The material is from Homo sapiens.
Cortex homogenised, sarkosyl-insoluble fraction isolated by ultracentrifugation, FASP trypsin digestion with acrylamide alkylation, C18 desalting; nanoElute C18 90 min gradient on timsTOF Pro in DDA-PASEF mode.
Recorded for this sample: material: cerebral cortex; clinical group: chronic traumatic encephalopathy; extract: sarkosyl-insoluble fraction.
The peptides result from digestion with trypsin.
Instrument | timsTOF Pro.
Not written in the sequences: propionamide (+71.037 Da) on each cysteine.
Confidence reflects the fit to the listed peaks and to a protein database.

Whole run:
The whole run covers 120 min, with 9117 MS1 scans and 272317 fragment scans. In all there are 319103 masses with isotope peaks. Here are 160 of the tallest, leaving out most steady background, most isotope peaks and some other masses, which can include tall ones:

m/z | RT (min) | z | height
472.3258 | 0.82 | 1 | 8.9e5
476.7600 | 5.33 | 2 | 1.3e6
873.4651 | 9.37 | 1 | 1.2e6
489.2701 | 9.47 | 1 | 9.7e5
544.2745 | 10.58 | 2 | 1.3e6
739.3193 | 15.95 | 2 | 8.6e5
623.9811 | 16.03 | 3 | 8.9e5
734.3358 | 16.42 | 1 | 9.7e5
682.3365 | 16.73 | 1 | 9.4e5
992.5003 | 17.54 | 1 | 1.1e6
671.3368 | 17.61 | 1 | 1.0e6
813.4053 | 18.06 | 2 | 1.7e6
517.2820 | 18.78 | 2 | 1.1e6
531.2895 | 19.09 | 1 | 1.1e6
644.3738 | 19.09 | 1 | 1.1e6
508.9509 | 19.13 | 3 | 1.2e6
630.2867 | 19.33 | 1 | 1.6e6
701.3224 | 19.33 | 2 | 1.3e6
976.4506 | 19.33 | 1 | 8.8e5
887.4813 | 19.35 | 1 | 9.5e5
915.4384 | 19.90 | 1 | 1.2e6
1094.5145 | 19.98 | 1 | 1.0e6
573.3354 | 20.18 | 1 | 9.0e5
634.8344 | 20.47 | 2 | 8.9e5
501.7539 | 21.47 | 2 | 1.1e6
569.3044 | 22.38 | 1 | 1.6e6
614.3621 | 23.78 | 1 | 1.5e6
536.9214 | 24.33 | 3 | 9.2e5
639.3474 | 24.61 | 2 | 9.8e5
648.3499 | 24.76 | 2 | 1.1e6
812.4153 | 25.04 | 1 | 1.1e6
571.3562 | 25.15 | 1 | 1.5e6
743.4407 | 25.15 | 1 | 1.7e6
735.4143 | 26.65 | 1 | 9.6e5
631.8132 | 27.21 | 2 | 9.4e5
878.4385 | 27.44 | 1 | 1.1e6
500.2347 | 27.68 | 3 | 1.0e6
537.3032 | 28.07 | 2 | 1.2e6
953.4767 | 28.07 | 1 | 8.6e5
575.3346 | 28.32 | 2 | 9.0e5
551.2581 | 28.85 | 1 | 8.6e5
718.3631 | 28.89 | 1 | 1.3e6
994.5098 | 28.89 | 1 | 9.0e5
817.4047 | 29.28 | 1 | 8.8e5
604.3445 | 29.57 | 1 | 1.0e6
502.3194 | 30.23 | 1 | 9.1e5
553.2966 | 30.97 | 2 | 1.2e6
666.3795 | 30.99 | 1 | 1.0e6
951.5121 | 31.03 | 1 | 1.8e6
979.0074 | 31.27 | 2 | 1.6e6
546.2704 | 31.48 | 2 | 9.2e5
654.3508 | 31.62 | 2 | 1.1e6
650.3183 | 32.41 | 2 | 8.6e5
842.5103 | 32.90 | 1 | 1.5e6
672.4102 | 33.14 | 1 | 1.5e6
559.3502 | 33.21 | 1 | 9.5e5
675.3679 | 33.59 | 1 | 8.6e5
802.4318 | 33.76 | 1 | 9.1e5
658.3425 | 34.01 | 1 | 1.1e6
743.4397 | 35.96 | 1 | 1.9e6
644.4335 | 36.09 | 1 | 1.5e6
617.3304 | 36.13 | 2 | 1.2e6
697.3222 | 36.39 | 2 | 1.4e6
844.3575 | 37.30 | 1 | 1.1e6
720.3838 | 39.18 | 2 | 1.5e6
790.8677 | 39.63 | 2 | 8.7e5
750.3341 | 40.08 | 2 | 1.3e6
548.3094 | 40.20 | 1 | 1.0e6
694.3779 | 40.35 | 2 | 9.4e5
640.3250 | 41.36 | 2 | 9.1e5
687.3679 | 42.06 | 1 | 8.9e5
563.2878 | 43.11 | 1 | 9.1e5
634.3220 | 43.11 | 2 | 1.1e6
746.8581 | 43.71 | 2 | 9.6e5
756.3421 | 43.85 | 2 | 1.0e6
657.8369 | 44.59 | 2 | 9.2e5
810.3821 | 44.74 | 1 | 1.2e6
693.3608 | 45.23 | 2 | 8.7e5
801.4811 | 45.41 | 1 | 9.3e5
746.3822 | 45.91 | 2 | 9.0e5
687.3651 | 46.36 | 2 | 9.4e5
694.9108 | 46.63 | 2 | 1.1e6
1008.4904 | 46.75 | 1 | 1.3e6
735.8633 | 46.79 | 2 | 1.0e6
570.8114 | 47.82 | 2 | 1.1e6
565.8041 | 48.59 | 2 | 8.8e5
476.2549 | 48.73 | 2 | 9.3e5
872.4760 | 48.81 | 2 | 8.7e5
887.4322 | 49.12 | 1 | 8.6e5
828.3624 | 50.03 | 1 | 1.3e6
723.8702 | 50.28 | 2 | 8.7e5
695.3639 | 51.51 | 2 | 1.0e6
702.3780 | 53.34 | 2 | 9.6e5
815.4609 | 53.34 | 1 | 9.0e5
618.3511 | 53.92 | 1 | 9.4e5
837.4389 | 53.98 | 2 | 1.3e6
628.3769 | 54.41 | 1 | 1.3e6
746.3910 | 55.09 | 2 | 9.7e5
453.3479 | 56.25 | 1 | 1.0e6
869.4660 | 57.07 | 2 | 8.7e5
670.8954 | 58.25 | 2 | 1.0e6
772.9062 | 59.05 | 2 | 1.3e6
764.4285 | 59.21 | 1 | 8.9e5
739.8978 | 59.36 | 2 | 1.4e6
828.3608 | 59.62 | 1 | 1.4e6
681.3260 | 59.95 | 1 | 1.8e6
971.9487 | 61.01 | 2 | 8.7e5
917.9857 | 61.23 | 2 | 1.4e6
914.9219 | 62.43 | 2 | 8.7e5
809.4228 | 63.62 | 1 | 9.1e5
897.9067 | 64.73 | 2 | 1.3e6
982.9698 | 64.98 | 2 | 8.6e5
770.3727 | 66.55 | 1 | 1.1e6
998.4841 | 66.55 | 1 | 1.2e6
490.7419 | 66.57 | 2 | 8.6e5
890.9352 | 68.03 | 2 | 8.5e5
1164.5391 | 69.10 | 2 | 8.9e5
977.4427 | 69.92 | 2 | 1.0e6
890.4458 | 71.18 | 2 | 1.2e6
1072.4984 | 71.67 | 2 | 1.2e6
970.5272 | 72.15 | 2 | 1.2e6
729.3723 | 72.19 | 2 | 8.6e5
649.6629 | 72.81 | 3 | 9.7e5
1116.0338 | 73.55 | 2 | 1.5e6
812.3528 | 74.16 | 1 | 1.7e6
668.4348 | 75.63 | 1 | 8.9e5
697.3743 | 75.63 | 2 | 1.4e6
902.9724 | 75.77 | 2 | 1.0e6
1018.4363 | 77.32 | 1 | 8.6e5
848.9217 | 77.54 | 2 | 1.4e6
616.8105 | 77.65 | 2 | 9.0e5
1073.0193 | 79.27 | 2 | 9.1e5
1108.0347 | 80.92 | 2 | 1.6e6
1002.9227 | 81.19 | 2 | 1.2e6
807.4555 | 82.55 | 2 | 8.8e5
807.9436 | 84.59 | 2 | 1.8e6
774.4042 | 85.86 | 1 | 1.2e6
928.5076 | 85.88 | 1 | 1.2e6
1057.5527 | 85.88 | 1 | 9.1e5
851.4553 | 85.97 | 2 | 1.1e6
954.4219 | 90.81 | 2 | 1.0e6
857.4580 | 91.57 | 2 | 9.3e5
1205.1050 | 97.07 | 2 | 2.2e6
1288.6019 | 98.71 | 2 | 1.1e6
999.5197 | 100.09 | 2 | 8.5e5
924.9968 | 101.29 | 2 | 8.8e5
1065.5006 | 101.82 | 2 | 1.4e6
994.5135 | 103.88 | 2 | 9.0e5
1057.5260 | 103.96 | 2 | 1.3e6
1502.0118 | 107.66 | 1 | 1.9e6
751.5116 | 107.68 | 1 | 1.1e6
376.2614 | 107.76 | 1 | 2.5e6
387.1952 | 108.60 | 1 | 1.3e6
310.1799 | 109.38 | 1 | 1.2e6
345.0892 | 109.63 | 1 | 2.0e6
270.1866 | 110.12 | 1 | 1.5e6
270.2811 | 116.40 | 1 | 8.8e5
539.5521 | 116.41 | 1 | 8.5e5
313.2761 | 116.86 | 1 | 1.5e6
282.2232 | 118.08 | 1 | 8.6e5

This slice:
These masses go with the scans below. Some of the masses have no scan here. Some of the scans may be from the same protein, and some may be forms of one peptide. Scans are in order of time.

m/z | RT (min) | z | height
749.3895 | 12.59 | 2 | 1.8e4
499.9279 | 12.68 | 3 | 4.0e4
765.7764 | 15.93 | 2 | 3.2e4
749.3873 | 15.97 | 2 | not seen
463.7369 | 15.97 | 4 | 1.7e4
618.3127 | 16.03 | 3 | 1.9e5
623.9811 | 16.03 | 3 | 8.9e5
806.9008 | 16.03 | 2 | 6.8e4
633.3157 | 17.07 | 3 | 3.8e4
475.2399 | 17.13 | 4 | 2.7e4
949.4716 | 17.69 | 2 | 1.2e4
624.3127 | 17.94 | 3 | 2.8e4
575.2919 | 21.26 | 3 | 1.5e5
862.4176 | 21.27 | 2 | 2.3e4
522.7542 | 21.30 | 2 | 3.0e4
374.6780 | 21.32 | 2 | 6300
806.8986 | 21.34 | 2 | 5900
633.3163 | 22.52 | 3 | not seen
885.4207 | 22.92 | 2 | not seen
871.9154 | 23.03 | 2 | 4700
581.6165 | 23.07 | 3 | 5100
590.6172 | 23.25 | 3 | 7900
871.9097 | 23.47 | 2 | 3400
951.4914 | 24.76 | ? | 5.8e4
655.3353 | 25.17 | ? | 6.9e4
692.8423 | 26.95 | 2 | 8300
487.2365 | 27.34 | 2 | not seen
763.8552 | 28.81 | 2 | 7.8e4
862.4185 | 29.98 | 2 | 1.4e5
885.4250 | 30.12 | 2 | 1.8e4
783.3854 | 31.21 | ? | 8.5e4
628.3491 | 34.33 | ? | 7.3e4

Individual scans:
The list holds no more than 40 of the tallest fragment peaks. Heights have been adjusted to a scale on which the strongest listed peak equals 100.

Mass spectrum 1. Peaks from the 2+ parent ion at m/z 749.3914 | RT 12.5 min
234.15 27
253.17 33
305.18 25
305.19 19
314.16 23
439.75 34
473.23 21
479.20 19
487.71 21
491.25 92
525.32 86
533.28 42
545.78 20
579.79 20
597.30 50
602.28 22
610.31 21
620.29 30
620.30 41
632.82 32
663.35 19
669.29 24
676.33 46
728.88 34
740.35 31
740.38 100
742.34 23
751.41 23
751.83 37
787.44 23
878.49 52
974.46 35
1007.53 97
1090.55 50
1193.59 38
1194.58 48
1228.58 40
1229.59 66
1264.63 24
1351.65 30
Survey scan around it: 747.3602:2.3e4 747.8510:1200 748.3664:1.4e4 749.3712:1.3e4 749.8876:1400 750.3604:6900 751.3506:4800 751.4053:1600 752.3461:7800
Leading candidate: LRPSAPQQEGEASK
P(correct): 99%
Other candidates: none found
What each peak is:
p-H2O++ 740.38
b9+ 1007.53
y5+ 491.25
b5+ 525.32
b8+ 878.49
b11++ 597.30
b11+ isotope 1194.58
b13++ 676.33
y12+ 1228.58
b11+ 1193.59
b8++ 439.75
b2-NH3+ 253.17
b12++ 632.82
y6+ 620.29
b13+ 1351.65
internal PQQEGE 669.29
b12+ 1264.63
y6-H2O+ 602.28
y5-H2O+ 473.23
y3+ 305.19

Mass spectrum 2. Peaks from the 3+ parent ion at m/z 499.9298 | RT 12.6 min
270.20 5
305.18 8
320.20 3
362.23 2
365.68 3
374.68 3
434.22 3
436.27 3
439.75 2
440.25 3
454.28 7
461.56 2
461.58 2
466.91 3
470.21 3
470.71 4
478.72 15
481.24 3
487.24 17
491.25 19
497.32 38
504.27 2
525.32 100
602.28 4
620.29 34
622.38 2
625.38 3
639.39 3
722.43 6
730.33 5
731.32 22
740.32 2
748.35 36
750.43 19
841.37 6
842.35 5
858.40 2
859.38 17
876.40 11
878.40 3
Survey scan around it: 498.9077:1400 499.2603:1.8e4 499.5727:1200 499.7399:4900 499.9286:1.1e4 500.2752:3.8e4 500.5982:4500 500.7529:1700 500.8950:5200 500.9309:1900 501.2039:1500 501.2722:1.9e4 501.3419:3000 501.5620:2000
Same neutral mass as scan 1, in a different charge state and at about the same time. Shared peaks include scan 1's b5+, b8++, y3+, y5+ and y6+.
Leading candidate: LRPSAPQQEGEASK
P(correct): 99%
Other candidates: none found
What each peak is:
b5+ 525.32
a5+ 497.32
y7+ 748.35
y6+ 620.29
y7-NH3+ 731.32
b7+ 750.43
y5+ 491.25
y8-NH3+ 859.38
y9++ 487.24
y9-NH3++ 478.72
y8+ 876.40
y3+ 305.18
b4+ 454.28
b2+ 270.20
y7-H2O+ 730.33
y6-H2O+ 602.28
b4-H2O+ 436.27
y7++ 374.68
y4+ 434.22
internal PSAPQ 481.24
b9++ 504.27
y8-H2O+ 858.40
b8++ 439.75
b6+ 622.38

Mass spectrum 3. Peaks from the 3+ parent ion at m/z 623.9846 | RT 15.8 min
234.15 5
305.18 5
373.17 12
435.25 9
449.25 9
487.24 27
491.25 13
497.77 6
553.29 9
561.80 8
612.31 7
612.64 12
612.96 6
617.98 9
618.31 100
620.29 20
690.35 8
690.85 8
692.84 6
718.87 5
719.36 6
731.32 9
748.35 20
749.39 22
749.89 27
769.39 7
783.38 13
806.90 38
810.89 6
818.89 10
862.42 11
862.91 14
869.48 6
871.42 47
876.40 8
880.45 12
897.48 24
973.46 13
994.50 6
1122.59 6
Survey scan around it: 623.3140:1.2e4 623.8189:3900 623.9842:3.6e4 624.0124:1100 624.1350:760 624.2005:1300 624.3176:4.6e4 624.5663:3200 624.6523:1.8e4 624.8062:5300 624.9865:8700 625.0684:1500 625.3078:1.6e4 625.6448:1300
Compared with scan 1, this peptide measures about 372.16 Da heavier. Shared peaks include scan 1's y3+, y5+ and y6+. Moved by the same mass, divided by the ion's charge: scan 1's b5+ to 897.48 (b8+ here), b11++ to 783.38 (b14++ here), b12++ to 818.89 (b15++ here), b13++ to 862.42 (b16++ here).
Leading candidate: KEDLRPSAPQQEGEASK
P(correct): 99%
Other candidates: none found
What each peak is:
p-NH3+++ 618.31
y16++ 871.42
y15++ 806.90
y14++ isotope 749.89
y9++ 487.24
b8+ 897.48
y14++ 749.39
y6+ 620.29
y7+ 748.35
y16-NH3++ 862.91
y9+ 973.46
b14++ 783.38
y5+ 491.25
b8-NH3+ 880.45
b3+ 373.17
b16++ 862.42
b15++ 818.89
y7-NH3+ 731.32
p-H2O+++ 617.98
b8++ 449.25
b10-NH3++ 553.29
b10++ 561.80
y8+ 876.40
b12++ isotope 690.85
b12++ 690.35
a8+ 869.48
y13++ 692.84
b9++ 497.77
b10+ 1122.59
y2+ 234.15
y3+ 305.18
b13++ 718.87

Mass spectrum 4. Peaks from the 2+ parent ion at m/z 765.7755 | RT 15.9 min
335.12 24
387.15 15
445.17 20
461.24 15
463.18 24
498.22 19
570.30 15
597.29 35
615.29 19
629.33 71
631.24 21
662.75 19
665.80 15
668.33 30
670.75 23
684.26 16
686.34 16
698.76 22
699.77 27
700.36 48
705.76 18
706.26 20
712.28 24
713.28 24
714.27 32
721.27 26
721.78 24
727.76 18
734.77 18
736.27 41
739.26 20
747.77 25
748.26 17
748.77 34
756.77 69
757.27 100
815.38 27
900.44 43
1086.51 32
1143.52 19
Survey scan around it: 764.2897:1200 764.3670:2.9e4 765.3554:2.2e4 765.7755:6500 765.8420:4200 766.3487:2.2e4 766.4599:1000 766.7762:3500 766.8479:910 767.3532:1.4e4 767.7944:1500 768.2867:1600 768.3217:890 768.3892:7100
Leading candidate: EKEEVAEEAQSGGD with an iron(III) ion in place of three protons (+52.911 Da); the site is not settled
P(correct): 40%
Other candidates: another sequence or form (confidence 60%)
What each peak is:
p-NH3++ 757.27
p-H2O++ 756.77
b5-H2O+ 597.29
b6-H2O+ 668.33
b7+ 815.38
y4+ 335.12
y5+ 463.18
b12++ 670.75
y5-H2O+ 445.17
b4-H2O+ 498.22
b5+ 615.29
b6+ 686.34

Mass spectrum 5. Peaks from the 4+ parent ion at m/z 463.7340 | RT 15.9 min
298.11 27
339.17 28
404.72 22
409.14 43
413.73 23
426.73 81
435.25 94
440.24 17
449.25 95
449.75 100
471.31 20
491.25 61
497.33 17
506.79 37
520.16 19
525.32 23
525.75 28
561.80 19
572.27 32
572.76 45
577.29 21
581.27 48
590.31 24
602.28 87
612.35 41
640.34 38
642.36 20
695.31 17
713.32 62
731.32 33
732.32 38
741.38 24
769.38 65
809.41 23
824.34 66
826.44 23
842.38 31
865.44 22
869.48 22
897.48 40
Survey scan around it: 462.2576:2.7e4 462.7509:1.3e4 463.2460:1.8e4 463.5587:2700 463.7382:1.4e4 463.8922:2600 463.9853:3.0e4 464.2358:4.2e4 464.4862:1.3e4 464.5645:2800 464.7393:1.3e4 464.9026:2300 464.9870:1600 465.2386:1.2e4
Leading candidate: KEDLRPSAPQQE[Dehydrated]GEASK
P(correct): 40%
Other candidates: another sequence or form (confidence 60%)
What each peak is:
b8++ isotope 449.75
b8++ 449.25
y6+ 602.28
y7-NH3+ 713.32
y5+ 491.25
b8+ 897.48
internal E[Dehydrated]GE 298.11
b7-NH3+ 809.41
b7+ 826.44
a8+ 869.48
b7-H2O++ 404.72
b5+ 642.36
b10++ 561.80
b8-H2O++ 440.24

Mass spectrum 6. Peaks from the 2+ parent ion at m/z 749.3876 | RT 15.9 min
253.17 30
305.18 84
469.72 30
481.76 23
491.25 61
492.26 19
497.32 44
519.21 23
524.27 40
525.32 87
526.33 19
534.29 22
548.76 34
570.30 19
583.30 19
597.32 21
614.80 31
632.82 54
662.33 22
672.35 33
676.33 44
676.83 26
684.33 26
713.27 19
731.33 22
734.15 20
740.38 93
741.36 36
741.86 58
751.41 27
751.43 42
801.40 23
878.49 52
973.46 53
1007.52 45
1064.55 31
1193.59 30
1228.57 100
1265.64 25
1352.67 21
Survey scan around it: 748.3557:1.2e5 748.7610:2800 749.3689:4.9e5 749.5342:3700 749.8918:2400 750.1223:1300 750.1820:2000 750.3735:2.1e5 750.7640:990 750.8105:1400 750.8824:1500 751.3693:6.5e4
Same neutral mass as scan 2, at another charge, but 3 min later. Shared peaks include scan 2's b5+, y3+ and y5+.
Leading candidate: LRPSAPQQEGEASK
P(correct): 99%
Other candidates: none found
What each peak is:
y12+ 1228.57
p-H2O++ 740.38
b5+ 525.32
y3+ 305.18
y5+ 491.25
b12++ 632.82
y9+ 973.46
b8+ 878.49
b9+ 1007.52
b13++ 676.33
a5+ 497.32
b10-NH3++ 524.27
y12++ 614.80
b10+ 1064.55
b2-NH3+ 253.17
b11+ 1193.59
y13-NH3++ 684.33
y7-NH3+ 731.33

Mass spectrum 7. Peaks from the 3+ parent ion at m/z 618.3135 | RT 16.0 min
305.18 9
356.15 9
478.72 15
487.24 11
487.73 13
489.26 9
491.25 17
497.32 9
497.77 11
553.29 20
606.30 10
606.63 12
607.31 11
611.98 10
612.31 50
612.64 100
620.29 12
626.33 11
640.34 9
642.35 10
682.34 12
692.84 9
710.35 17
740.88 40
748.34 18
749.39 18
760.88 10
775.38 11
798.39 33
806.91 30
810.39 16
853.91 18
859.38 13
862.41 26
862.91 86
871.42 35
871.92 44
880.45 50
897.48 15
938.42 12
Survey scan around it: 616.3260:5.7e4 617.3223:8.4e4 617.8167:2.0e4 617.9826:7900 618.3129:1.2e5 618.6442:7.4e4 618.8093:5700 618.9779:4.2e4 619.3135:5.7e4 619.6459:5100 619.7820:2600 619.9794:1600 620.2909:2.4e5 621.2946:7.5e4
Leading candidate: no confident match

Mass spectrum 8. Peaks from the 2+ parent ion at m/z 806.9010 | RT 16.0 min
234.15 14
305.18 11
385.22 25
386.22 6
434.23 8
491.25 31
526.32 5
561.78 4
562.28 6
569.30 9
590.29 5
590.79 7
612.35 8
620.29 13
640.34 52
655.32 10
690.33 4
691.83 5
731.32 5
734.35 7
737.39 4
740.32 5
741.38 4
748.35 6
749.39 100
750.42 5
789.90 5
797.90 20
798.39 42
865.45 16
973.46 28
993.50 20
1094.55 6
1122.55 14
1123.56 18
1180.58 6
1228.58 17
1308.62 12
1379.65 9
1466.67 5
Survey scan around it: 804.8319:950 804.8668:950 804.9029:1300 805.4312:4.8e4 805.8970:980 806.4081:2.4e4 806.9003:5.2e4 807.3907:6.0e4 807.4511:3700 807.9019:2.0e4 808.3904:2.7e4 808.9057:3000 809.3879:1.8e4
Relative to scan 1, this peptide measures about 115.02 Da heavier. Shared peaks include that scan's y3+, y5+, y6+ and y12+. Shifted by that mass: that scan's b5+ to 640.34 (b6+ here), b8+ to 993.50 (b9+ here), b9+ to 1122.55 (b10+ here), b11+ to 1308.62 (b12+ here), b12+ to 1379.65 (b13+ here).
Leading candidate: DLRPSAPQQEGEASK
P(correct): 99%
Other candidates: none found
What each peak is:
y14++ 749.39
b6+ 640.34
p-NH3++ 798.39
y5+ 491.25
y9+ 973.46
b3+ 385.22
p-H2O++ 797.90
b9+ 993.50
b10+ isotope 1123.56
y12+ 1228.58
b8+ 865.45
y2+ 234.15
b10+ 1122.55
y6+ 620.29
b12+ 1308.62
y3+ 305.18
b5+ 569.30
b13+ 1379.65
y4+ 434.23
b11++ isotope 590.79
y7+ 748.35
a10+ 1094.55
b10++ isotope 562.28
b14+ 1466.67
b11++ 590.29
y7-NH3+ 731.32
b13++ 690.33
b10++ 561.78
b7+ 737.39

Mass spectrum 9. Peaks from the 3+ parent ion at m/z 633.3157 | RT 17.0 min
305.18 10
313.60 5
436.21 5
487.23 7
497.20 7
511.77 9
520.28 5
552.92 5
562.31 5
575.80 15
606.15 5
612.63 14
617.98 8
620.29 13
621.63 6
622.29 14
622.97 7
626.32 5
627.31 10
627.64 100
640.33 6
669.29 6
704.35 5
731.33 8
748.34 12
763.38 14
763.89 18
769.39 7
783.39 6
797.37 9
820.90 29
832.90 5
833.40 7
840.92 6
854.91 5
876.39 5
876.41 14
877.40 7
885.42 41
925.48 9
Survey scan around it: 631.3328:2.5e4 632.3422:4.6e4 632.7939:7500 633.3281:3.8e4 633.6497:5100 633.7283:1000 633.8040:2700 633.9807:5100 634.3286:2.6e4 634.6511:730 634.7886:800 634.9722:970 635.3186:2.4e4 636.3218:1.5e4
Compared with scan 3, this peptide measures about 27.99 Da heavier. Recurring here: that scan's y3+, y6+, y7+, y8+ and y9++. Shifted by that mass, divided by the ion's charge: that scan's b8+ to 925.48, b9++ to 511.77, b10++ to 575.80, b12++ to 704.35, b14++ to 797.37.
Leading candidate: KEDLRPS[Formyl]APQQEGEASK
P(correct): 85%
Other candidates: another sequence or form (confidence 15%)
What each peak is:
p-NH3+++ 627.64
y16++ 885.42
y15++ 820.90
y14++ isotope 763.89
b10++ 575.80
y14++ 763.38
y8+ 876.41
y6+ 620.29
y7+ 748.34
p-H2O+++ 627.31
y3+ 305.18
b14++ 797.37
b8+ 925.48
b9++ 511.77
y7-NH3+ 731.33
y9++ 487.23
b15++ isotope 833.40
internal PQQEGE 669.29
b12++ 704.35
b15++ 832.90

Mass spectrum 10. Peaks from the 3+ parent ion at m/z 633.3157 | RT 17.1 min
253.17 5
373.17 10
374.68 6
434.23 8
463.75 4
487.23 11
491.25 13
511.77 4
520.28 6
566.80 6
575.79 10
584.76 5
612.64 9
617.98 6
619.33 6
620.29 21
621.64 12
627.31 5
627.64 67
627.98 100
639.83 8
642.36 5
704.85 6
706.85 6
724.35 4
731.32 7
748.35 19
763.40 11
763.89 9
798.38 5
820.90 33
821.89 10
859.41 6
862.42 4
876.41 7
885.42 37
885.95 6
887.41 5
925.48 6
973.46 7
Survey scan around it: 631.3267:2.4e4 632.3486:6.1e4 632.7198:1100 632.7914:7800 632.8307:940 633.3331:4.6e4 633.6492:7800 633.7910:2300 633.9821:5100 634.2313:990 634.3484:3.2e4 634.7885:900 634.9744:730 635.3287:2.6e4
Same precursor as scan 9 and at about the same time. Shared peaks include that scan's b10++, y6+, y7+, y8+, y9++, y14++, y15++ and y16++.
Leading candidate: KEDLRPS[Formyl]APQQEGEASK
P(correct): 85%
Other candidates: another sequence or form (confidence 15%)
What each peak is:
p-NH3+++ isotope 627.98
p-NH3+++ 627.64
y16++ 885.42
y15++ 820.90
y6+ 620.29
y7+ 748.35
y5+ 491.25
y9++ 487.23
y14++ 763.40
b3+ 373.17
b10++ 575.79
b11++ 639.83
y4+ 434.23
y9+ 973.46
y7-NH3+ 731.32
y8+ 876.41
y13++ 706.85
b10-H2O++ 566.80
b8+ 925.48
y7++ 374.68
b5+ 642.36
p-H2O+++ 627.31
b9++ 511.77
b13-NH3++ 724.35

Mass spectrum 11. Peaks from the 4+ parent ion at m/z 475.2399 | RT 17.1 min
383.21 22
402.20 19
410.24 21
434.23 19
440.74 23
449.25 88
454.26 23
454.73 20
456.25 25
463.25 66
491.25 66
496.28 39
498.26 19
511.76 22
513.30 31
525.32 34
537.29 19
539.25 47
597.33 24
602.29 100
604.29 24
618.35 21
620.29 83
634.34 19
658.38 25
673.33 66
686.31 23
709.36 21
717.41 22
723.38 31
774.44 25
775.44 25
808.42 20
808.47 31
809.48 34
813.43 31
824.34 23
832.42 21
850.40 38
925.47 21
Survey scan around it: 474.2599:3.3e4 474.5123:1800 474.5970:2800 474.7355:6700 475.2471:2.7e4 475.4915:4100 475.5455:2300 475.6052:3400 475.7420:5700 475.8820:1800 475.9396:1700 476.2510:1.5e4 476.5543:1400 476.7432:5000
Leading candidate: KEDLRPS[Formyl]APQQEGEASK
P(correct): 20%
Other candidates: [Formyl]-KEDLRPSAPQQEGEASK (confidence 15%); another sequence or form (confidence 65%)
Positional isomers that this scan does not fully resolve.
What each peak is, assuming the first:
y6-H2O+ 602.29
y6+ 620.29
b8++ 463.25
y5+ 491.25
b9++ 511.76
b8+ 925.47
b8-NH3++ 454.73
y4+ 434.23

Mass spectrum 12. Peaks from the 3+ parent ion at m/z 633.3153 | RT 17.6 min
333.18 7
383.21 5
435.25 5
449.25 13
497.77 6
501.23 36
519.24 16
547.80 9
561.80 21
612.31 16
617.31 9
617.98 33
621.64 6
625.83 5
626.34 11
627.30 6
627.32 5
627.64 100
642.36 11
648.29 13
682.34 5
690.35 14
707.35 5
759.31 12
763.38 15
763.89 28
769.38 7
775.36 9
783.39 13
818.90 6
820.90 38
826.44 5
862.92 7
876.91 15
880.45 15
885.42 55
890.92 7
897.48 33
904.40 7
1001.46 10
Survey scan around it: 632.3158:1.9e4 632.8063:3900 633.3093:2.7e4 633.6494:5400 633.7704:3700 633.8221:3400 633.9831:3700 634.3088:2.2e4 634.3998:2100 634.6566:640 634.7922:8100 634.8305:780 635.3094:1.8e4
Same precursor as scan 9. A modification may sit on another residue here, which would move the fragments between the two sites. The peaks in common include scan 9's y14++, y15++ and y16++.
Leading candidate: KEDLRPSAPQQEGEAS[Formyl]K
P(correct): 90%
Other candidates: none found
What each peak is:
p-NH3+++ 627.64
y16++ 885.42
y15++ 820.90
y9++ 501.23
b8+ 897.48
b10++ 561.80
y5+ 519.24
y16-NH3++ 876.91
y14++ 763.38
b8-NH3+ 880.45
b12++ 690.35
b14++ 783.39
b8++ 449.25
y6+ 648.29
y7-NH3+ 759.31
b5+ 642.36
y9+ 1001.46
b11-NH3++ 617.31
y3+ 333.18
y8+ 904.40
b15++ 818.90
b9++ 497.77
p-H2O+++ 627.30
b7+ 826.44
b11++ 625.83

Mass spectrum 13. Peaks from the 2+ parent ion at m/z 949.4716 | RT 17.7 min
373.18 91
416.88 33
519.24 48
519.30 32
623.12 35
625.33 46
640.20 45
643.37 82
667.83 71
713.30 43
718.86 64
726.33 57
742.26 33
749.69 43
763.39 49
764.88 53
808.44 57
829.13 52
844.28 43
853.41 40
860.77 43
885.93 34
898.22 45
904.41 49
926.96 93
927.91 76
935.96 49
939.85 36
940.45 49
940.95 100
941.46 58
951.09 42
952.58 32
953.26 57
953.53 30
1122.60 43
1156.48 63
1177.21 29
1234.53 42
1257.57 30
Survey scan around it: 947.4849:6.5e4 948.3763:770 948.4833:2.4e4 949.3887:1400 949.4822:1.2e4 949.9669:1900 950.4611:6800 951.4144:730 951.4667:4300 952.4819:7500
Leading candidate: none found

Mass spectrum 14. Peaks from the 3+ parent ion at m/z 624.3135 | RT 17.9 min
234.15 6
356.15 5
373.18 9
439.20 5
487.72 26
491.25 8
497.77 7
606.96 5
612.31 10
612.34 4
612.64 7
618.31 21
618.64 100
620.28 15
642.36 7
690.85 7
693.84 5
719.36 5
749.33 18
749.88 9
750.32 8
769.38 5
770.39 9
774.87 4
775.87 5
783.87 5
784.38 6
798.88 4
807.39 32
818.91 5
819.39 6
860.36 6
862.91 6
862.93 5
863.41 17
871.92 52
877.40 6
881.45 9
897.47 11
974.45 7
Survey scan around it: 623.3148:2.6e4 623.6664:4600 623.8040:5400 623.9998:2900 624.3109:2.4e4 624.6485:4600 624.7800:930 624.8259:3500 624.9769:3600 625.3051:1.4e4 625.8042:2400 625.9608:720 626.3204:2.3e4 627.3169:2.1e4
Relative to scan 3, the neutral mass is about 0.99 Da heavier. Recurring here: scan 3's b3+, b8+, b9++, y2+, y5+ and y6+. Moved by the same mass, divided by the ion's charge: scan 3's b12++ to 690.85, b13++ to 719.36, b14++ to 783.87, b15++ to 819.39, b16++ to 862.91.
Leading candidate: KEDLRPSAPQQ[Deamidated]EGEASK
P(correct): 98%
Other candidates: none found
What each peak is:
p-NH3+++ 618.64
y16++ 871.92
y15++ 807.39
y9++ 487.72
p-H2O+++ 618.31
y7+ 749.33
y16-NH3++ 863.41
y6+ 620.28
b8+ 897.47
y14++ 749.88
b3+ 373.18
y5+ 491.25
b12++ 690.85
y9+ 974.45
b5+ 642.36
b9++ 497.77
b14++ isotope 784.38
b15++ 819.39
y2+ 234.15
b16++ 862.91
y8+ 877.40
y8-NH3+ 860.36
b3-NH3+ 356.15
b13++ 719.36
b14++ 783.87
y8++ 439.20
y15-NH3++ 798.88
b14-H2O++ 774.87

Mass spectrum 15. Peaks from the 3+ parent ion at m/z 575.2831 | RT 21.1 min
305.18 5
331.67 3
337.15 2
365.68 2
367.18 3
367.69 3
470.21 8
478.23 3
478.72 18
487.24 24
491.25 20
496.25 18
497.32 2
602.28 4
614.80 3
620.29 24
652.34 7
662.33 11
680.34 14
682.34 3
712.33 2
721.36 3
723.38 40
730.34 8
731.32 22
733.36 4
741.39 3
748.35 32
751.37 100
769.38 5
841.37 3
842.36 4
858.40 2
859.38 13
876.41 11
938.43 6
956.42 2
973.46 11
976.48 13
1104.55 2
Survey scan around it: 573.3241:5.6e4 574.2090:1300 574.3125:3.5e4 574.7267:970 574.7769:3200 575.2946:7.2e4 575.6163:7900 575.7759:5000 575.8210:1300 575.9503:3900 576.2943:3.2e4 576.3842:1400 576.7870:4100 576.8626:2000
Relative to scan 8, this peptide measures about 111.04 Da heavier. Recurring here: that scan's y3+, y5+, y6+, y7+ and y9+. Shifted by that mass: that scan's b3+ to 496.25 (b4+ here), b5+ to 680.34 (b6+ here), b6+ to 751.37 (b7+ here), b8+ to 976.48 (b9+ here), b9+ to 1104.55 (b10+ here).
Leading candidate: [Glu->pyro-Glu]-EDLRPSAPQQEGEASK
P(correct): 70%
Other candidates: another sequence or form (confidence 30%)
What each peak is:
b7+ 751.37
a7+ 723.38
y7+ 748.35
y6+ 620.29
y9++ 487.24
y7-NH3+ 731.32
y5+ 491.25
y9-NH3++ 478.72
b4+ 496.25
b6+ 680.34
y8-NH3+ 859.38
b9+ 976.48
b6-H2O+ 662.33
y8+ 876.41
y9+ 973.46
y7-H2O+ 730.34
a6+ 652.34
y3+ 305.18
b7-H2O+ 733.36
y6-H2O+ 602.28
b6-H2O++ 331.67
y12++ 614.80
b7-H2O++ 367.18
y9-H2O++ 478.23
b10+ 1104.55
y8-H2O+ 858.40
y7-H2O++ 365.68

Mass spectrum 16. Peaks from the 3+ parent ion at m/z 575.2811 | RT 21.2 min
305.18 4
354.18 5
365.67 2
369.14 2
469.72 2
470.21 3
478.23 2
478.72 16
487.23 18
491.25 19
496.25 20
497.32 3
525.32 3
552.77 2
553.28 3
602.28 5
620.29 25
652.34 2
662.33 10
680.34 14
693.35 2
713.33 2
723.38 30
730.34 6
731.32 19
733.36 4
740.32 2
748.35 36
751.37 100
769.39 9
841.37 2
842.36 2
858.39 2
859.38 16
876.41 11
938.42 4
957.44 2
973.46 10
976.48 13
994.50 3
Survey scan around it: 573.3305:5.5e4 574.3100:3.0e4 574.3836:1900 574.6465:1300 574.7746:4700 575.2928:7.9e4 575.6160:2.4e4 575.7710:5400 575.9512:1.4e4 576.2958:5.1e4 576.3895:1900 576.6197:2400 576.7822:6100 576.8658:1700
Relative to scan 8, this peptide measures about 111.03 Da heavier. Recurring here: scan 8's y3+, y5+, y6+, y7+ and y9+. Moved by the same mass: scan 8's b3+ to 496.25 (b4+ here), b5+ to 680.34 (b6+ here), b6+ to 751.37 (b7+ here), b8+ to 976.48 (b9+ here).
Leading candidate: [Glu->pyro-Glu]-EDLRPSAPQQEGEASK
P(correct): 70%
Other candidates: another sequence or form (confidence 30%)
What each peak is:
b7+ 751.37
y7+ 748.35
a7+ 723.38
y6+ 620.29
b4+ 496.25
y7-NH3+ 731.32
y5+ 491.25
y9++ 487.23
y8-NH3+ 859.38
y9-NH3++ 478.72
b6+ 680.34
b9+ 976.48
y8+ 876.41
b6-H2O+ 662.33
y9+ 973.46
y7-H2O+ 730.34
y6-H2O+ 602.28
internal PQQ 354.18
b7-H2O+ 733.36
y3+ 305.18
y7-H2O++ 365.67
y8-H2O+ 858.39
a6+ 652.34
b10++ 552.77
y9-H2O++ 478.23

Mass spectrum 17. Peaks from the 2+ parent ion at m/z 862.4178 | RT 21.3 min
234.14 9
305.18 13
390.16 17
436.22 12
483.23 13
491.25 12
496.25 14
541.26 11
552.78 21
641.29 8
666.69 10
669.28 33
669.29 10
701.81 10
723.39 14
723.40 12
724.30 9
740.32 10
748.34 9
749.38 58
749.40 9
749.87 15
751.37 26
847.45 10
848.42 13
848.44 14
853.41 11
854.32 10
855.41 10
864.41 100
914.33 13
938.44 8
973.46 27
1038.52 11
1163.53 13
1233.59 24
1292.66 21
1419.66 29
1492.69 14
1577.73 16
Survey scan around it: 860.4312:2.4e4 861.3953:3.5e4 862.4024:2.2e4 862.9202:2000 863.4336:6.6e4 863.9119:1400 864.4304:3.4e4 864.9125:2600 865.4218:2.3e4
Relative to scan 8, the neutral mass is about 111.03 Da heavier. The peaks in common include scan 8's y2+, y3+, y5+, y7+, y9+ and y14++. Shifted by that mass: that scan's b3+ to 496.25 (b4+ here), b6+ to 751.37 (b7+ here), b7+ to 848.42 (b8+ here), b10+ to 1233.59 (b11+ here), b12+ to 1419.66 (b13+ here).
Leading candidate: [Glu->pyro-Glu]-EDLRPSAPQQEGEASK
P(correct): 70%
Other candidates: another sequence or form (confidence 30%)
What each peak is:
y14++ 749.38
internal PQQEGE 669.28
b13+ 1419.66
y9+ 973.46
b7+ 751.37
b11+ 1233.59
b10++ 552.78
b15+ 1577.73
b4+ 496.25
a7+ 723.39
y3+ 305.18
b8+ 848.42
y5+ 491.25
p-H2O++ 853.41
b13-NH3++ 701.81
y2+ 234.14
y7+ 748.34

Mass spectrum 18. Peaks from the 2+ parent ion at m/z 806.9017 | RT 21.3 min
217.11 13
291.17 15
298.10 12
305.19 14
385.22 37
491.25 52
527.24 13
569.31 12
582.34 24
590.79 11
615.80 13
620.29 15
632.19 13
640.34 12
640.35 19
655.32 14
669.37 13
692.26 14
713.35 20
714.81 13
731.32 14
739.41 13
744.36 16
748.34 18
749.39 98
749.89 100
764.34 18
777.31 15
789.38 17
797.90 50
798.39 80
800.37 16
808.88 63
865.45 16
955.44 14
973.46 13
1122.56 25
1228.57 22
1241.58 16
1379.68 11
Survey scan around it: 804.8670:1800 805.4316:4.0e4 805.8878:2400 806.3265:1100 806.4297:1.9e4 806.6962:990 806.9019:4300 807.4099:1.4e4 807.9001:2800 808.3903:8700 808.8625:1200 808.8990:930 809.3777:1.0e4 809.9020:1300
The same precursor as scan 8, but 5 min later. The peaks in common include that scan's b13+, y3+, y5+, y6+, y7+, y9+, y12+ and y14++.
Leading candidate: DLRPSAPQQEGEASK
P(correct): 99%
Other candidates: none found
What each peak is:
y14++ isotope 749.89
y14++ 749.39
p-NH3++ 798.39
y5+ 491.25
p-H2O++ 797.90
b3+ 385.22
b10+ 1122.56
y12+ 1228.57
y7+ 748.34
b8+ 865.45
y6+ 620.29
y7-NH3+ 731.32
y9-H2O+ 955.44
y3+ 305.19
y9+ 973.46
b6+ 640.34
b5+ 569.31
b13+ 1379.68

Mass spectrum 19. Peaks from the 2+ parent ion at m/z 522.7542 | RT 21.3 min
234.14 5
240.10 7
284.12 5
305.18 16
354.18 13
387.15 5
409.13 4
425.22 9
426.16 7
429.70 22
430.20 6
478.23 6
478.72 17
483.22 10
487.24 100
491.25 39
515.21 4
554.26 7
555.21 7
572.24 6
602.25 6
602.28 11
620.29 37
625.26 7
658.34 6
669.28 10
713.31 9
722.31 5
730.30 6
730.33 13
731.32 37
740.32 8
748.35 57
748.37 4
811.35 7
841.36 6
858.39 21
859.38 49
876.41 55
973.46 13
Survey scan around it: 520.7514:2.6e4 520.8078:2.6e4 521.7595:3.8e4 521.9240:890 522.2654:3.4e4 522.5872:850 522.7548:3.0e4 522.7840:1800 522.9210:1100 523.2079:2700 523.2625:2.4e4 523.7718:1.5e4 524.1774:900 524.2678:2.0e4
Against scan 6, this peptide measures about 453.27 Da lighter. Shared peaks include scan 6's y3+, y5+ and y9+. Shifted by that mass: scan 6's b8+ to 425.22 (b4+ here), b9+ to 554.26 (b5+ here), b11+ to 740.32 (b7+ here).
Leading candidate: APQQEGEASK
P(correct): 99%
Other candidates: none found
What each peak is:
y9++ 487.24
y7+ 748.35
y8+ 876.41
y8-NH3+ 859.38
y5+ 491.25
y7-NH3+ 731.32
y6+ 620.29
y8-H2O++ 429.70
y8-H2O+ 858.39
y9-NH3++ 478.72
y3+ 305.18
y7-H2O+ 730.33
y9+ 973.46
internal PQQ 354.18
y6-H2O+ 602.28
internal PQQEGE 669.28
internal PQQE 483.22
b4+ 425.22
b7+ 740.32
b5+ 554.26
b8+ 811.35
y8-NH3++ 430.20
y9-H2O++ 478.23
y2+ 234.14
b7-H2O+ 722.31
internal EGEA 387.15

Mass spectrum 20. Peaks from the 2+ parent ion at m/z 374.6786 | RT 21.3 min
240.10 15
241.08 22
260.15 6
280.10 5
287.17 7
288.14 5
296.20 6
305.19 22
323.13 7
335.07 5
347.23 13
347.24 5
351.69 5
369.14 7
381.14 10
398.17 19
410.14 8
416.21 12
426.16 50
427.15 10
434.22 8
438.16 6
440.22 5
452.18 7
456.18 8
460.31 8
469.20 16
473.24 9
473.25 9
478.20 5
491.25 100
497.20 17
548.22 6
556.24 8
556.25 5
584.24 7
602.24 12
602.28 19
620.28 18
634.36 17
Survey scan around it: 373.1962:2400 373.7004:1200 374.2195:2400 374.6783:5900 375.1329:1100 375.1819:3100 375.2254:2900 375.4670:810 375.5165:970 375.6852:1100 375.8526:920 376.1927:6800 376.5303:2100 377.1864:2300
Compared with scan 19, the neutral mass is about 296.15 Da lighter. The peaks in common include that scan's y3+, y5+ and y6+.
Leading candidate: QEGEASK
P(correct): 99%
Other candidates: none found
What each peak is:
y5+ 491.25
b4-H2O+ 426.16
b2-NH3+ 241.08
y3+ 305.19
y6-H2O+ 602.28
y6+ 620.28
b5-H2O+ 497.20
b2-H2O+ 240.10
y4-H2O+ 416.21
b6+ 602.24
b4-NH3+ 427.15
y5-H2O+ 473.24
y4+ 434.22
y3-H2O+ 287.17
b6-H2O+ 584.24

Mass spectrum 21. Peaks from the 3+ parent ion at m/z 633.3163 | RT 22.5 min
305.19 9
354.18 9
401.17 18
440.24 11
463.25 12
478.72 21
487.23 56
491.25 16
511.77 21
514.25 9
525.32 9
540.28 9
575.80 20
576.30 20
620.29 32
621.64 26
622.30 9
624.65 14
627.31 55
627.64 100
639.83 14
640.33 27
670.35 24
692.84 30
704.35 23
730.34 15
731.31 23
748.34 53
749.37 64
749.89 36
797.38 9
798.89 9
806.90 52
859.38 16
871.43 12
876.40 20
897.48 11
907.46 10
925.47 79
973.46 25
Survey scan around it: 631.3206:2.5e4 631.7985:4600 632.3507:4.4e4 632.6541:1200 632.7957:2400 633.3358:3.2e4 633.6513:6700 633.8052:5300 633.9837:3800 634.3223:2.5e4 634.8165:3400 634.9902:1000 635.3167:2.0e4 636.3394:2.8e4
The same precursor as scan 9, but 5 min later. A modification may sit on another residue here, which would move the fragments between the two sites. Recurring here: that scan's b10++, b12++, b14++, y3+, y6+, y7+, y8+ and y9++.
Leading candidate: [Formyl]-KEDLRPSAPQQEGEASK
P(correct): 90%
Other candidates: none found
What each peak is:
p-NH3+++ 627.64
b8+ 925.47
y14++ 749.37
y9++ 487.23
p-H2O+++ 627.31
y7+ 748.34
y15++ 806.90
y6+ 620.29
y13++ 692.84
y9+ 973.46
b5+ 670.35
y7-NH3+ 731.31
b12++ 704.35
y9-NH3++ 478.72
b9++ 511.77
y8+ 876.40
b10++ isotope 576.30
b10++ 575.80
b3+ 401.17
y8-NH3+ 859.38
y5+ 491.25
y7-H2O+ 730.34
b11++ 639.83
y16++ 871.43
b8++ 463.25
a8+ 897.48
b8-H2O+ 907.46
b4+ 514.25
b14++ 797.38
y3+ 305.19

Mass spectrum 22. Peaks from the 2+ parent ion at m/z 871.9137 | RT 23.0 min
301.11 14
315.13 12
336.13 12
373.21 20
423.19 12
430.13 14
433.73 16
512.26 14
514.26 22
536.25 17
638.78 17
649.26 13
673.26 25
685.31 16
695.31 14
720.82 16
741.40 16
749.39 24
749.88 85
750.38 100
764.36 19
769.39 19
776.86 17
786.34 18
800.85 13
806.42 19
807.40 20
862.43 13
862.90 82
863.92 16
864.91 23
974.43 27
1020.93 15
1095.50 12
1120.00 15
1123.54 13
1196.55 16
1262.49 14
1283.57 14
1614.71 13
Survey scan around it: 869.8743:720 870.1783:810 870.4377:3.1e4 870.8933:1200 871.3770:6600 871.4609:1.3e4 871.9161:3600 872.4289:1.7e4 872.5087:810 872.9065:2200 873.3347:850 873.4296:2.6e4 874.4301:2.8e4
Leading candidate: EDLRPSAPQQ[Deamidated]EGEASK
P(correct): 40%
Other candidates: EDLRPSAPQ[Deamidated]QEGEASK (confidence 35%); another sequence or form (confidence 25%)
Positional isomers that this scan does not fully resolve.
What each peak is, assuming the first:
y14++ isotope 750.38
y14++ 749.88
p-H2O++ 862.90
y9+ 974.43
b4+ 514.26
y15++ 807.40
b7+ 769.39
b8++ 433.73
b10+ 1123.54

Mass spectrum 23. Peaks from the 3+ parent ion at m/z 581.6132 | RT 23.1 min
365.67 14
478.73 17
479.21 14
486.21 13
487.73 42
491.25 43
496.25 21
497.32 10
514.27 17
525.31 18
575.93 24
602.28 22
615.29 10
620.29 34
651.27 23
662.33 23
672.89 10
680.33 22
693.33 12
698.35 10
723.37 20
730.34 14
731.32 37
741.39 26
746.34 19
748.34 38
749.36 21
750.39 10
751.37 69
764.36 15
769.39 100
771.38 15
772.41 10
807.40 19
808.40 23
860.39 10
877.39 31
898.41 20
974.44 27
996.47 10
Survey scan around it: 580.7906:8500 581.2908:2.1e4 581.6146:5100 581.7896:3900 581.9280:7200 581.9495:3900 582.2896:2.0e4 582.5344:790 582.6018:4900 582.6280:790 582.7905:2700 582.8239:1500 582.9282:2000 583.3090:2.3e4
Relative to scan 14, the neutral mass is about 128.10 Da lighter. Recurring here: that scan's y5+, y6+, y8+, y9+, y9++ and y15++. Shifted by that mass: that scan's b5+ to 514.27 (b4+ here), b8+ to 769.39 (b7+ here).
Leading candidate: EDLRPSAPQ[Deamidated]QEGEASK
P(correct): 98%
Other candidates: none found
What each peak is:
b7+ 769.39
b7-H2O+ 751.37
y5+ 491.25
y9++ 487.73
y7+ 748.34
y7-NH3+ 731.32
y6+ 620.29
y8+ 877.39
y9+ 974.44
a7+ 741.39
p-NH3+++ 575.93
y6-H2O+ 602.28
b6-H2O+ 680.33
b4-H2O+ 496.25
b14-H2O++ 746.34
y15++ 807.40
b4+ 514.27
y9-H2O++ 478.73
y7-H2O++ 365.67
y9-NH3++ 479.21
y7-H2O+ 730.34
y13++ 693.33
y12++ 615.29
b6+ 698.35

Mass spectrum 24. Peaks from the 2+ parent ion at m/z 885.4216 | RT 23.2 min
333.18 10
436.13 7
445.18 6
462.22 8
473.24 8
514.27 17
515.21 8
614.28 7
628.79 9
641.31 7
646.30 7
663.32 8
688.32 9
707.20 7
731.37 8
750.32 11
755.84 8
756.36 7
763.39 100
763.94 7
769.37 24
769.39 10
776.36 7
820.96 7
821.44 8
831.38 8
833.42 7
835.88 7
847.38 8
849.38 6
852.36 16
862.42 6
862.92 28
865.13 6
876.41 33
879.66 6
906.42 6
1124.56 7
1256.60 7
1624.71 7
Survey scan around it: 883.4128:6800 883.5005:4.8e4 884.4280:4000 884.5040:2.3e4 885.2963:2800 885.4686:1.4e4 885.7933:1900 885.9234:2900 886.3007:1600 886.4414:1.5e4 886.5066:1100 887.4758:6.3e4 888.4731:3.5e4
Leading candidate: EDLRPSAPQQEGEAS[Formyl]K
P(correct): 40%
Other candidates: another sequence or form (confidence 60%)
What each peak is:
y14++ 763.39
p-H2O++ 876.41
b7+ 769.37
b4+ 514.27
y3+ 333.18
y12++ 628.79
y4+ 462.22
b12-NH3++ 646.30
y7+ 776.36

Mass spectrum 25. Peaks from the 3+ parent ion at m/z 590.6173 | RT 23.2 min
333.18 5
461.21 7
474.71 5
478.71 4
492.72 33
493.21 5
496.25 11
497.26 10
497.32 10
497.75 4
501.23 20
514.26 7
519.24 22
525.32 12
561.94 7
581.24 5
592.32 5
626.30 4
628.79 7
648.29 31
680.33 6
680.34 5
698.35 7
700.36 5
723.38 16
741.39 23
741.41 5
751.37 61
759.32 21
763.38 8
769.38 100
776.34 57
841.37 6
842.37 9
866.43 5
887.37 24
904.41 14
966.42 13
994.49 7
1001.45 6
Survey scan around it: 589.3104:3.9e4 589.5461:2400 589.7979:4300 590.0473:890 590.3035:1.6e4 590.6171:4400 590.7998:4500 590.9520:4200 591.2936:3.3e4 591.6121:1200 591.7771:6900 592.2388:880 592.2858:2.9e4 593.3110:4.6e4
Compared with scan 12, the neutral mass is about 128.09 Da lighter. The peaks in common include that scan's y3+, y5+, y6+, y8+, y9+, y9++ and y14++. Shifted by that mass, divided by the ion's charge: that scan's b5+ to 514.26 (b4+ here), b7+ to 698.35 (b6+ here), b8+ to 769.38 (b7+ here), b10++ to 497.75 (b9++ here), b12++ to 626.30 (b11++ here).
Leading candidate: EDLRPSAPQQEGEAS[Formyl]K
P(correct): 85%
Other candidates: another sequence or form (confidence 15%)
What each peak is:
b7+ 769.38
b7-H2O+ 751.37
y7+ 776.34
y9-NH3++ 492.72
y6+ 648.29
y8-NH3+ 887.37
a7+ 741.39
y5+ 519.24
y7-NH3+ 759.32
y9++ 501.23
y8+ 904.41
b4-H2O+ 496.25
y14++ 763.38
b9+ 994.49
b6+ 698.35
y12++ 628.79
b4+ 514.26
y9+ 1001.45
b6-H2O+ 680.34
y3+ 333.18
b8+ 866.43
b9++ 497.75
b11++ 626.30

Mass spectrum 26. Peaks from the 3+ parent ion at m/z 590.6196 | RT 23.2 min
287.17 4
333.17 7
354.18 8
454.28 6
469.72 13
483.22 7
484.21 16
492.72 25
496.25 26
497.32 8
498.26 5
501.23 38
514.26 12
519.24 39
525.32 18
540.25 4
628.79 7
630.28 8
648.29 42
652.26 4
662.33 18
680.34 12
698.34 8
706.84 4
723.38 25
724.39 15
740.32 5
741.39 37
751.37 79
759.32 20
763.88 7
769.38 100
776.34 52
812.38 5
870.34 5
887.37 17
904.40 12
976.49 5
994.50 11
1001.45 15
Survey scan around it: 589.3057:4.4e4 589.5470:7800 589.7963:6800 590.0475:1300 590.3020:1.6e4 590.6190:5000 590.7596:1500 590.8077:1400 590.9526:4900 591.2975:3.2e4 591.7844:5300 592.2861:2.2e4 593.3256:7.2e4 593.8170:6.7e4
The same precursor as scan 25 and at about the same time. The peaks in common include that scan's y3+, y5+, y6+, y7+, y8+, y9+, y9++ and y12++.
Leading candidate: EDLRPSAPQQEGEAS[Formyl]K
P(correct): 85%
Other candidates: another sequence or form (confidence 15%)
What each peak is:
b7+ 769.38
b7-H2O+ 751.37
y7+ 776.34
y6+ 648.29
y5+ 519.24
y9++ 501.23
a7+ 741.39
b4-H2O+ 496.25
y9-NH3++ 492.72
y7-NH3+ 759.32
y8-NH3+ 887.37
y9+ 1001.45
y8+ 904.40
b4+ 514.26
b6-H2O+ 680.34
b9+ 994.50
y6-H2O+ 630.28
internal PQQ 354.18
b6+ 698.34
internal PQQE 483.22
y12++ 628.79
y3+ 333.17
internal LRPS 454.28
b9-H2O+ 976.49
y15-NH3++ 812.38
internal PQQEG 540.25
y13++ 706.84

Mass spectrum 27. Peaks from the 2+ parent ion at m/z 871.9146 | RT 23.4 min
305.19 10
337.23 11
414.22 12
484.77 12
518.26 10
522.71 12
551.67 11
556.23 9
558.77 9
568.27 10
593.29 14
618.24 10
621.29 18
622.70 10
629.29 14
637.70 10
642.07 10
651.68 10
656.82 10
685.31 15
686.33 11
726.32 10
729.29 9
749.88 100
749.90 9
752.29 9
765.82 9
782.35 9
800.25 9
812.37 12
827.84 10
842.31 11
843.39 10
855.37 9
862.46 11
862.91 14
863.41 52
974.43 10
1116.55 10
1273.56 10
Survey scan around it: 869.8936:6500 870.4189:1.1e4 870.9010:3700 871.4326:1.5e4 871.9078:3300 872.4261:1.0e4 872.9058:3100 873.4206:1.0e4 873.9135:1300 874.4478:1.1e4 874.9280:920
Leading candidate: unidentified

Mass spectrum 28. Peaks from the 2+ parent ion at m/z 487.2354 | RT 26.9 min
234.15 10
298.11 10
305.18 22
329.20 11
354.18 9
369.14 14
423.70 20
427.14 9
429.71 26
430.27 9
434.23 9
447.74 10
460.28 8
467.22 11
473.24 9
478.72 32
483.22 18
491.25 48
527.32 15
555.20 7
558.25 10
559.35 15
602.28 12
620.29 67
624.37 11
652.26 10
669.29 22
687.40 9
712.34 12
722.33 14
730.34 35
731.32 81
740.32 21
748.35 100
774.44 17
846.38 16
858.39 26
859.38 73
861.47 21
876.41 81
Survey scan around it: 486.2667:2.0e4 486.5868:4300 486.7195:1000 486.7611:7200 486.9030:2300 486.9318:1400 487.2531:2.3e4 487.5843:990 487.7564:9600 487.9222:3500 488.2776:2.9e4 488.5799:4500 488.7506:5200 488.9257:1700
Compared with scan 19, this peptide measures about 71.04 Da lighter. Shared peaks include scan 19's y2+, y3+, y5+, y6+, y7+ and y8+. Shifted by that mass: that scan's b4+ to 354.18 (b3+ here), b5+ to 483.22 (b4+ here), b7+ to 669.29 (b6+ here), b8+ to 740.32 (b7+ here).
Leading candidate: PQQEGEASK
P(correct): 99%
Other candidates: none found
What each peak is:
y7+ 748.35
y8+ 876.41
y7-NH3+ 731.32
y8-NH3+ 859.38
y6+ 620.29
y5+ 491.25
y7-H2O+ 730.34
p-NH3++ 478.72
y8-H2O+ 858.39
y8-H2O++ 429.71
b6+ 669.29
y3+ 305.18
b7+ 740.32
b4+ 483.22
y6-H2O+ 602.28
y2+ 234.15
b6-NH3+ 652.26
b3+ 354.18
y4+ 434.23
y5-H2O+ 473.24

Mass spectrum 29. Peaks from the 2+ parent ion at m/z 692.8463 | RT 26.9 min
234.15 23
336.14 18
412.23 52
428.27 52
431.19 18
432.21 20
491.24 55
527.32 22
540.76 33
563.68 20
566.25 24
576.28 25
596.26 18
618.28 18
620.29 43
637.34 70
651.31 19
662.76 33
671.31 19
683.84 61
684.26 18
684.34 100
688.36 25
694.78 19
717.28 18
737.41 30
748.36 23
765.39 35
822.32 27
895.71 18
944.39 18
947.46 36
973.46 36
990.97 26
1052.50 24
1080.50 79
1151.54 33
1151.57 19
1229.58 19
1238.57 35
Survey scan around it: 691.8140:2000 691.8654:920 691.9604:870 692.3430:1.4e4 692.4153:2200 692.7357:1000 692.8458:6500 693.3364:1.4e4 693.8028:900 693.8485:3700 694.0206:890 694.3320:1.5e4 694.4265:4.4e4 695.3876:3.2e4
Against scan 6, this peptide measures about 113.08 Da lighter. Shared peaks include scan 6's y5+ and y9+. Moved by the same mass, divided by the ion's charge: that scan's b5+ to 412.23 (b4+ here), b8+ to 765.39 (b7+ here), b11+ to 1080.50 (b10+ here), b12++ to 576.28 (b11++ here).
Leading candidate: RPSAPQQEGEASK
P(correct): 99%
Other candidates: none found
What each peak is:
p-NH3++ 684.34
b10+ 1080.50
b6+ 637.34
p-H2O++ 683.84
y5+ 491.24
b4+ 412.23
y6+ 620.29
y9+ 973.46
b12+ 1238.57
b7+ 765.39
b10++ 540.76
b11+ 1151.54
a7+ 737.41
b11++ 576.28
y2+ 234.15
y7+ 748.36

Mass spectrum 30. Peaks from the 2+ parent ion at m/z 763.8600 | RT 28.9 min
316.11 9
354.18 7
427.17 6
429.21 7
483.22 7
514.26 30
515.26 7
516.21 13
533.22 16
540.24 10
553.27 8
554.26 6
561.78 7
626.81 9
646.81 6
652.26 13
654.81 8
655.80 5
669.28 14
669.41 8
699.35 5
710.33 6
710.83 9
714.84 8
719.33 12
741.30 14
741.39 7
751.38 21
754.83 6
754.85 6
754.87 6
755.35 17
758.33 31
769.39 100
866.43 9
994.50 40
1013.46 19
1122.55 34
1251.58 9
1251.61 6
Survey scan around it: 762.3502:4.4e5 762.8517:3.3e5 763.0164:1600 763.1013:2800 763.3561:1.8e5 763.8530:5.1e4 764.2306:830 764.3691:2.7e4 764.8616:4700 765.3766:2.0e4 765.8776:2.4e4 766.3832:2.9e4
Compared with scan 23, this peptide measures about 216.11 Da lighter. Recurring here: that scan's b4+ and b7+. Shifted by that mass, divided by the ion's charge: that scan's y9+ to 758.33 (y7+ here), y15++ to 699.35 (y13++ here).
Leading candidate: EDLRPSAPQQEGEA
P(correct): 99%
Other candidates: none found
What each peak is:
b7+ 769.39
b9+ 994.50
b10+ 1122.55
y7+ 758.33
b4+ 514.26
b7-H2O+ 751.38
y10+ 1013.46
p-NH3++ 755.35
y5+ 533.22
y7-NH3+ 741.30
internal PQQEGE 669.28
b13++ 719.33
internal PQQEG 540.24
internal EGE 316.11
b13-NH3++ 710.83
b8+ 866.43
b10-NH3++ 553.27
b12++ 654.81
b10++ 561.78
internal PQQ 354.18
internal PQQE 483.22
a7+ 741.39
p-H2O++ 754.85
b11+ 1251.61
b13-H2O++ 710.33
y13++ 699.35

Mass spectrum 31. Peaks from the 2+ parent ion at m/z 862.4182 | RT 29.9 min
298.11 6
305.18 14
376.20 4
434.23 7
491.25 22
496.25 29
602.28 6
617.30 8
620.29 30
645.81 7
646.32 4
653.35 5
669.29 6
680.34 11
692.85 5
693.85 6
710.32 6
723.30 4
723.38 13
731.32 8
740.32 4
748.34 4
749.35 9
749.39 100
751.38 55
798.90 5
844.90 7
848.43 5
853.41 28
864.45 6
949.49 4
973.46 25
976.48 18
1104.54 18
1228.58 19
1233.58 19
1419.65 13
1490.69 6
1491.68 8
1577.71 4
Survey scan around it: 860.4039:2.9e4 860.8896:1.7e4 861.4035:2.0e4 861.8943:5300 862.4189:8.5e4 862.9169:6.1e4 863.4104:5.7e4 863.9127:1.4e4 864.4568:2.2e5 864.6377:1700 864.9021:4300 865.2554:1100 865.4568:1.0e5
Against scan 23, this peptide measures about 19.00 Da lighter. The peaks in common include that scan's y5+, y6+ and y7+.
Leading candidate: [Glu->pyro-Glu]-EDLRPSAPQQEGEASK
P(correct): 65%
Other candidates: another sequence or form (confidence 35%)
What each peak is:
y14++ 749.39
b7+ 751.38
y6+ 620.29
b4+ 496.25
p-H2O++ 853.41
y9+ 973.46
y5+ 491.25
b11+ 1233.58
y12+ 1228.58
b10+ 1104.54
b9+ 976.48
y3+ 305.18
a7+ 723.38
b13+ 1419.65
b6+ 680.34
b14+ isotope 1491.68
y7-NH3+ 731.32
b11++ 617.30
b12++ 645.81
y4+ 434.23
b14+ 1490.69
y6-H2O+ 602.28
b13++ 710.32
internal PQQEGE 669.29
y13++ 692.85
b8+ 848.43
y7+ 748.34
b15+ 1577.71

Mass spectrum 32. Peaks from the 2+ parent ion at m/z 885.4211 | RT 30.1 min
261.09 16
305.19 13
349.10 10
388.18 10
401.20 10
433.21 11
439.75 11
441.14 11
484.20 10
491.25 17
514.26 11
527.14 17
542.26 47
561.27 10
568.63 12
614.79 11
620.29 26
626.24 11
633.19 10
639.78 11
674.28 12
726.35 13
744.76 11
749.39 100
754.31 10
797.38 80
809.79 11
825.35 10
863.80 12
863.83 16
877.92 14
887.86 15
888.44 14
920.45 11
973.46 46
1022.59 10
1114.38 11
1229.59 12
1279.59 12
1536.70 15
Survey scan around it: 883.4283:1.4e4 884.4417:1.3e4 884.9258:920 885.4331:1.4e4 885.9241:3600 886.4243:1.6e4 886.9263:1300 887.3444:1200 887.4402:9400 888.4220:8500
Leading candidate: [Formyl]-EDLRPSAPQQEGEASK
P(correct): 40%
Other candidates: another sequence or form (confidence 60%)
What each peak is:
y14++ 749.39
b7+ 797.38
b4+ 542.26
y9+ 973.46
y6+ 620.29
y5+ 491.25
b14+ 1536.70
b6+ 726.35
b11+ 1279.59
a4+ 514.26
y12++ 614.79

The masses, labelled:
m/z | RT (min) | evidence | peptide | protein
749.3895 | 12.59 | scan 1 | LRPSAPQQEGEASK | SNCG
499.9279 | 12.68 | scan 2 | LRPSAPQQEGEASK | SNCG
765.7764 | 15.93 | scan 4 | EKEEVAEEAQSGGD + an iron(III) ion in place of three protons (+52.911 Da) (site open) (only a guess) | SNCG, if the peptide is right
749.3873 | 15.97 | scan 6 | LRPSAPQQEGEASK | SNCG
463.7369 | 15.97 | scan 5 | KEDLRPSAPQQE[Dehydrated]GEASK (only a guess) | SNCG, if the peptide is right
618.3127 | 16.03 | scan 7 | not assigned | -
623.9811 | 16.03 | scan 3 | KEDLRPSAPQQEGEASK | SNCG
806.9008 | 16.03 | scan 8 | DLRPSAPQQEGEASK | SNCG
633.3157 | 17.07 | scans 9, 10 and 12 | KEDLRPSAPQQEGEAS[Formyl]K | SNCG
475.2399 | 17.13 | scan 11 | KEDLRPS[Formyl]APQQEGEASK (only a guess) | SNCG, if the peptide is right
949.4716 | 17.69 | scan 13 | not assigned | -
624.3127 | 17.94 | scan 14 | KEDLRPSAPQQ[Deamidated]EGEASK | SNCG
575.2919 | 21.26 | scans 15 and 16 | [Glu->pyro-Glu]-EDLRPSAPQQEGEASK (uncertain) | SNCG, if the peptide is right
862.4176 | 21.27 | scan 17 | [Glu->pyro-Glu]-EDLRPSAPQQEGEASK (uncertain) | SNCG, if the peptide is right
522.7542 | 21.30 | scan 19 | APQQEGEASK | SNCG
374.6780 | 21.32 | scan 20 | QEGEASK | SNCG
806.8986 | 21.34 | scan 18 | DLRPSAPQQEGEASK | SNCG
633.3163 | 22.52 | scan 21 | [Formyl]-KEDLRPSAPQQEGEASK | SNCG
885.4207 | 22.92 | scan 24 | EDLRPSAPQQEGEAS[Formyl]K (only a guess) | SNCG, if the peptide is right
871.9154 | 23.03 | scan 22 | EDLRPSAPQQ[Deamidated]EGEASK (only a guess) | SNCG, if the peptide is right
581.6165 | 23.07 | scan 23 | EDLRPSAPQ[Deamidated]QEGEASK | SNCG
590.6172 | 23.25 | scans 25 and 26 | EDLRPSAPQQEGEAS[Formyl]K | SNCG
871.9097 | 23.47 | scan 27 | not assigned | -
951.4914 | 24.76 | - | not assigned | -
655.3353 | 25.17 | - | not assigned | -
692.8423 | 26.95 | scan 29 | RPSAPQQEGEASK | SNCG
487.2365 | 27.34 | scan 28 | PQQEGEASK | SNCG
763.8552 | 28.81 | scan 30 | EDLRPSAPQQEGEA | SNCG
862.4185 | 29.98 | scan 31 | [Glu->pyro-Glu]-EDLRPSAPQQEGEASK (uncertain) | SNCG, if the peptide is right
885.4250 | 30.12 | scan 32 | [Formyl]-EDLRPSAPQQEGEASK (only a guess) | SNCG, if the peptide is right
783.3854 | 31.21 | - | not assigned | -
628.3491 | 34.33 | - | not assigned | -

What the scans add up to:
- Scans 1, 2, 3, 6, 8, 9, 10, 12, 14, 18, 19, 20, 21, 23, 25, 26, 28, 29 and 30: 9 peptides of Gamma-synuclein (SNCG, O76070). These scans cover residues 97-113 of its 127 residues. Scans 4, 5, 11, 15, 16, 17, 22, 24, 31 and 32 may belong here too.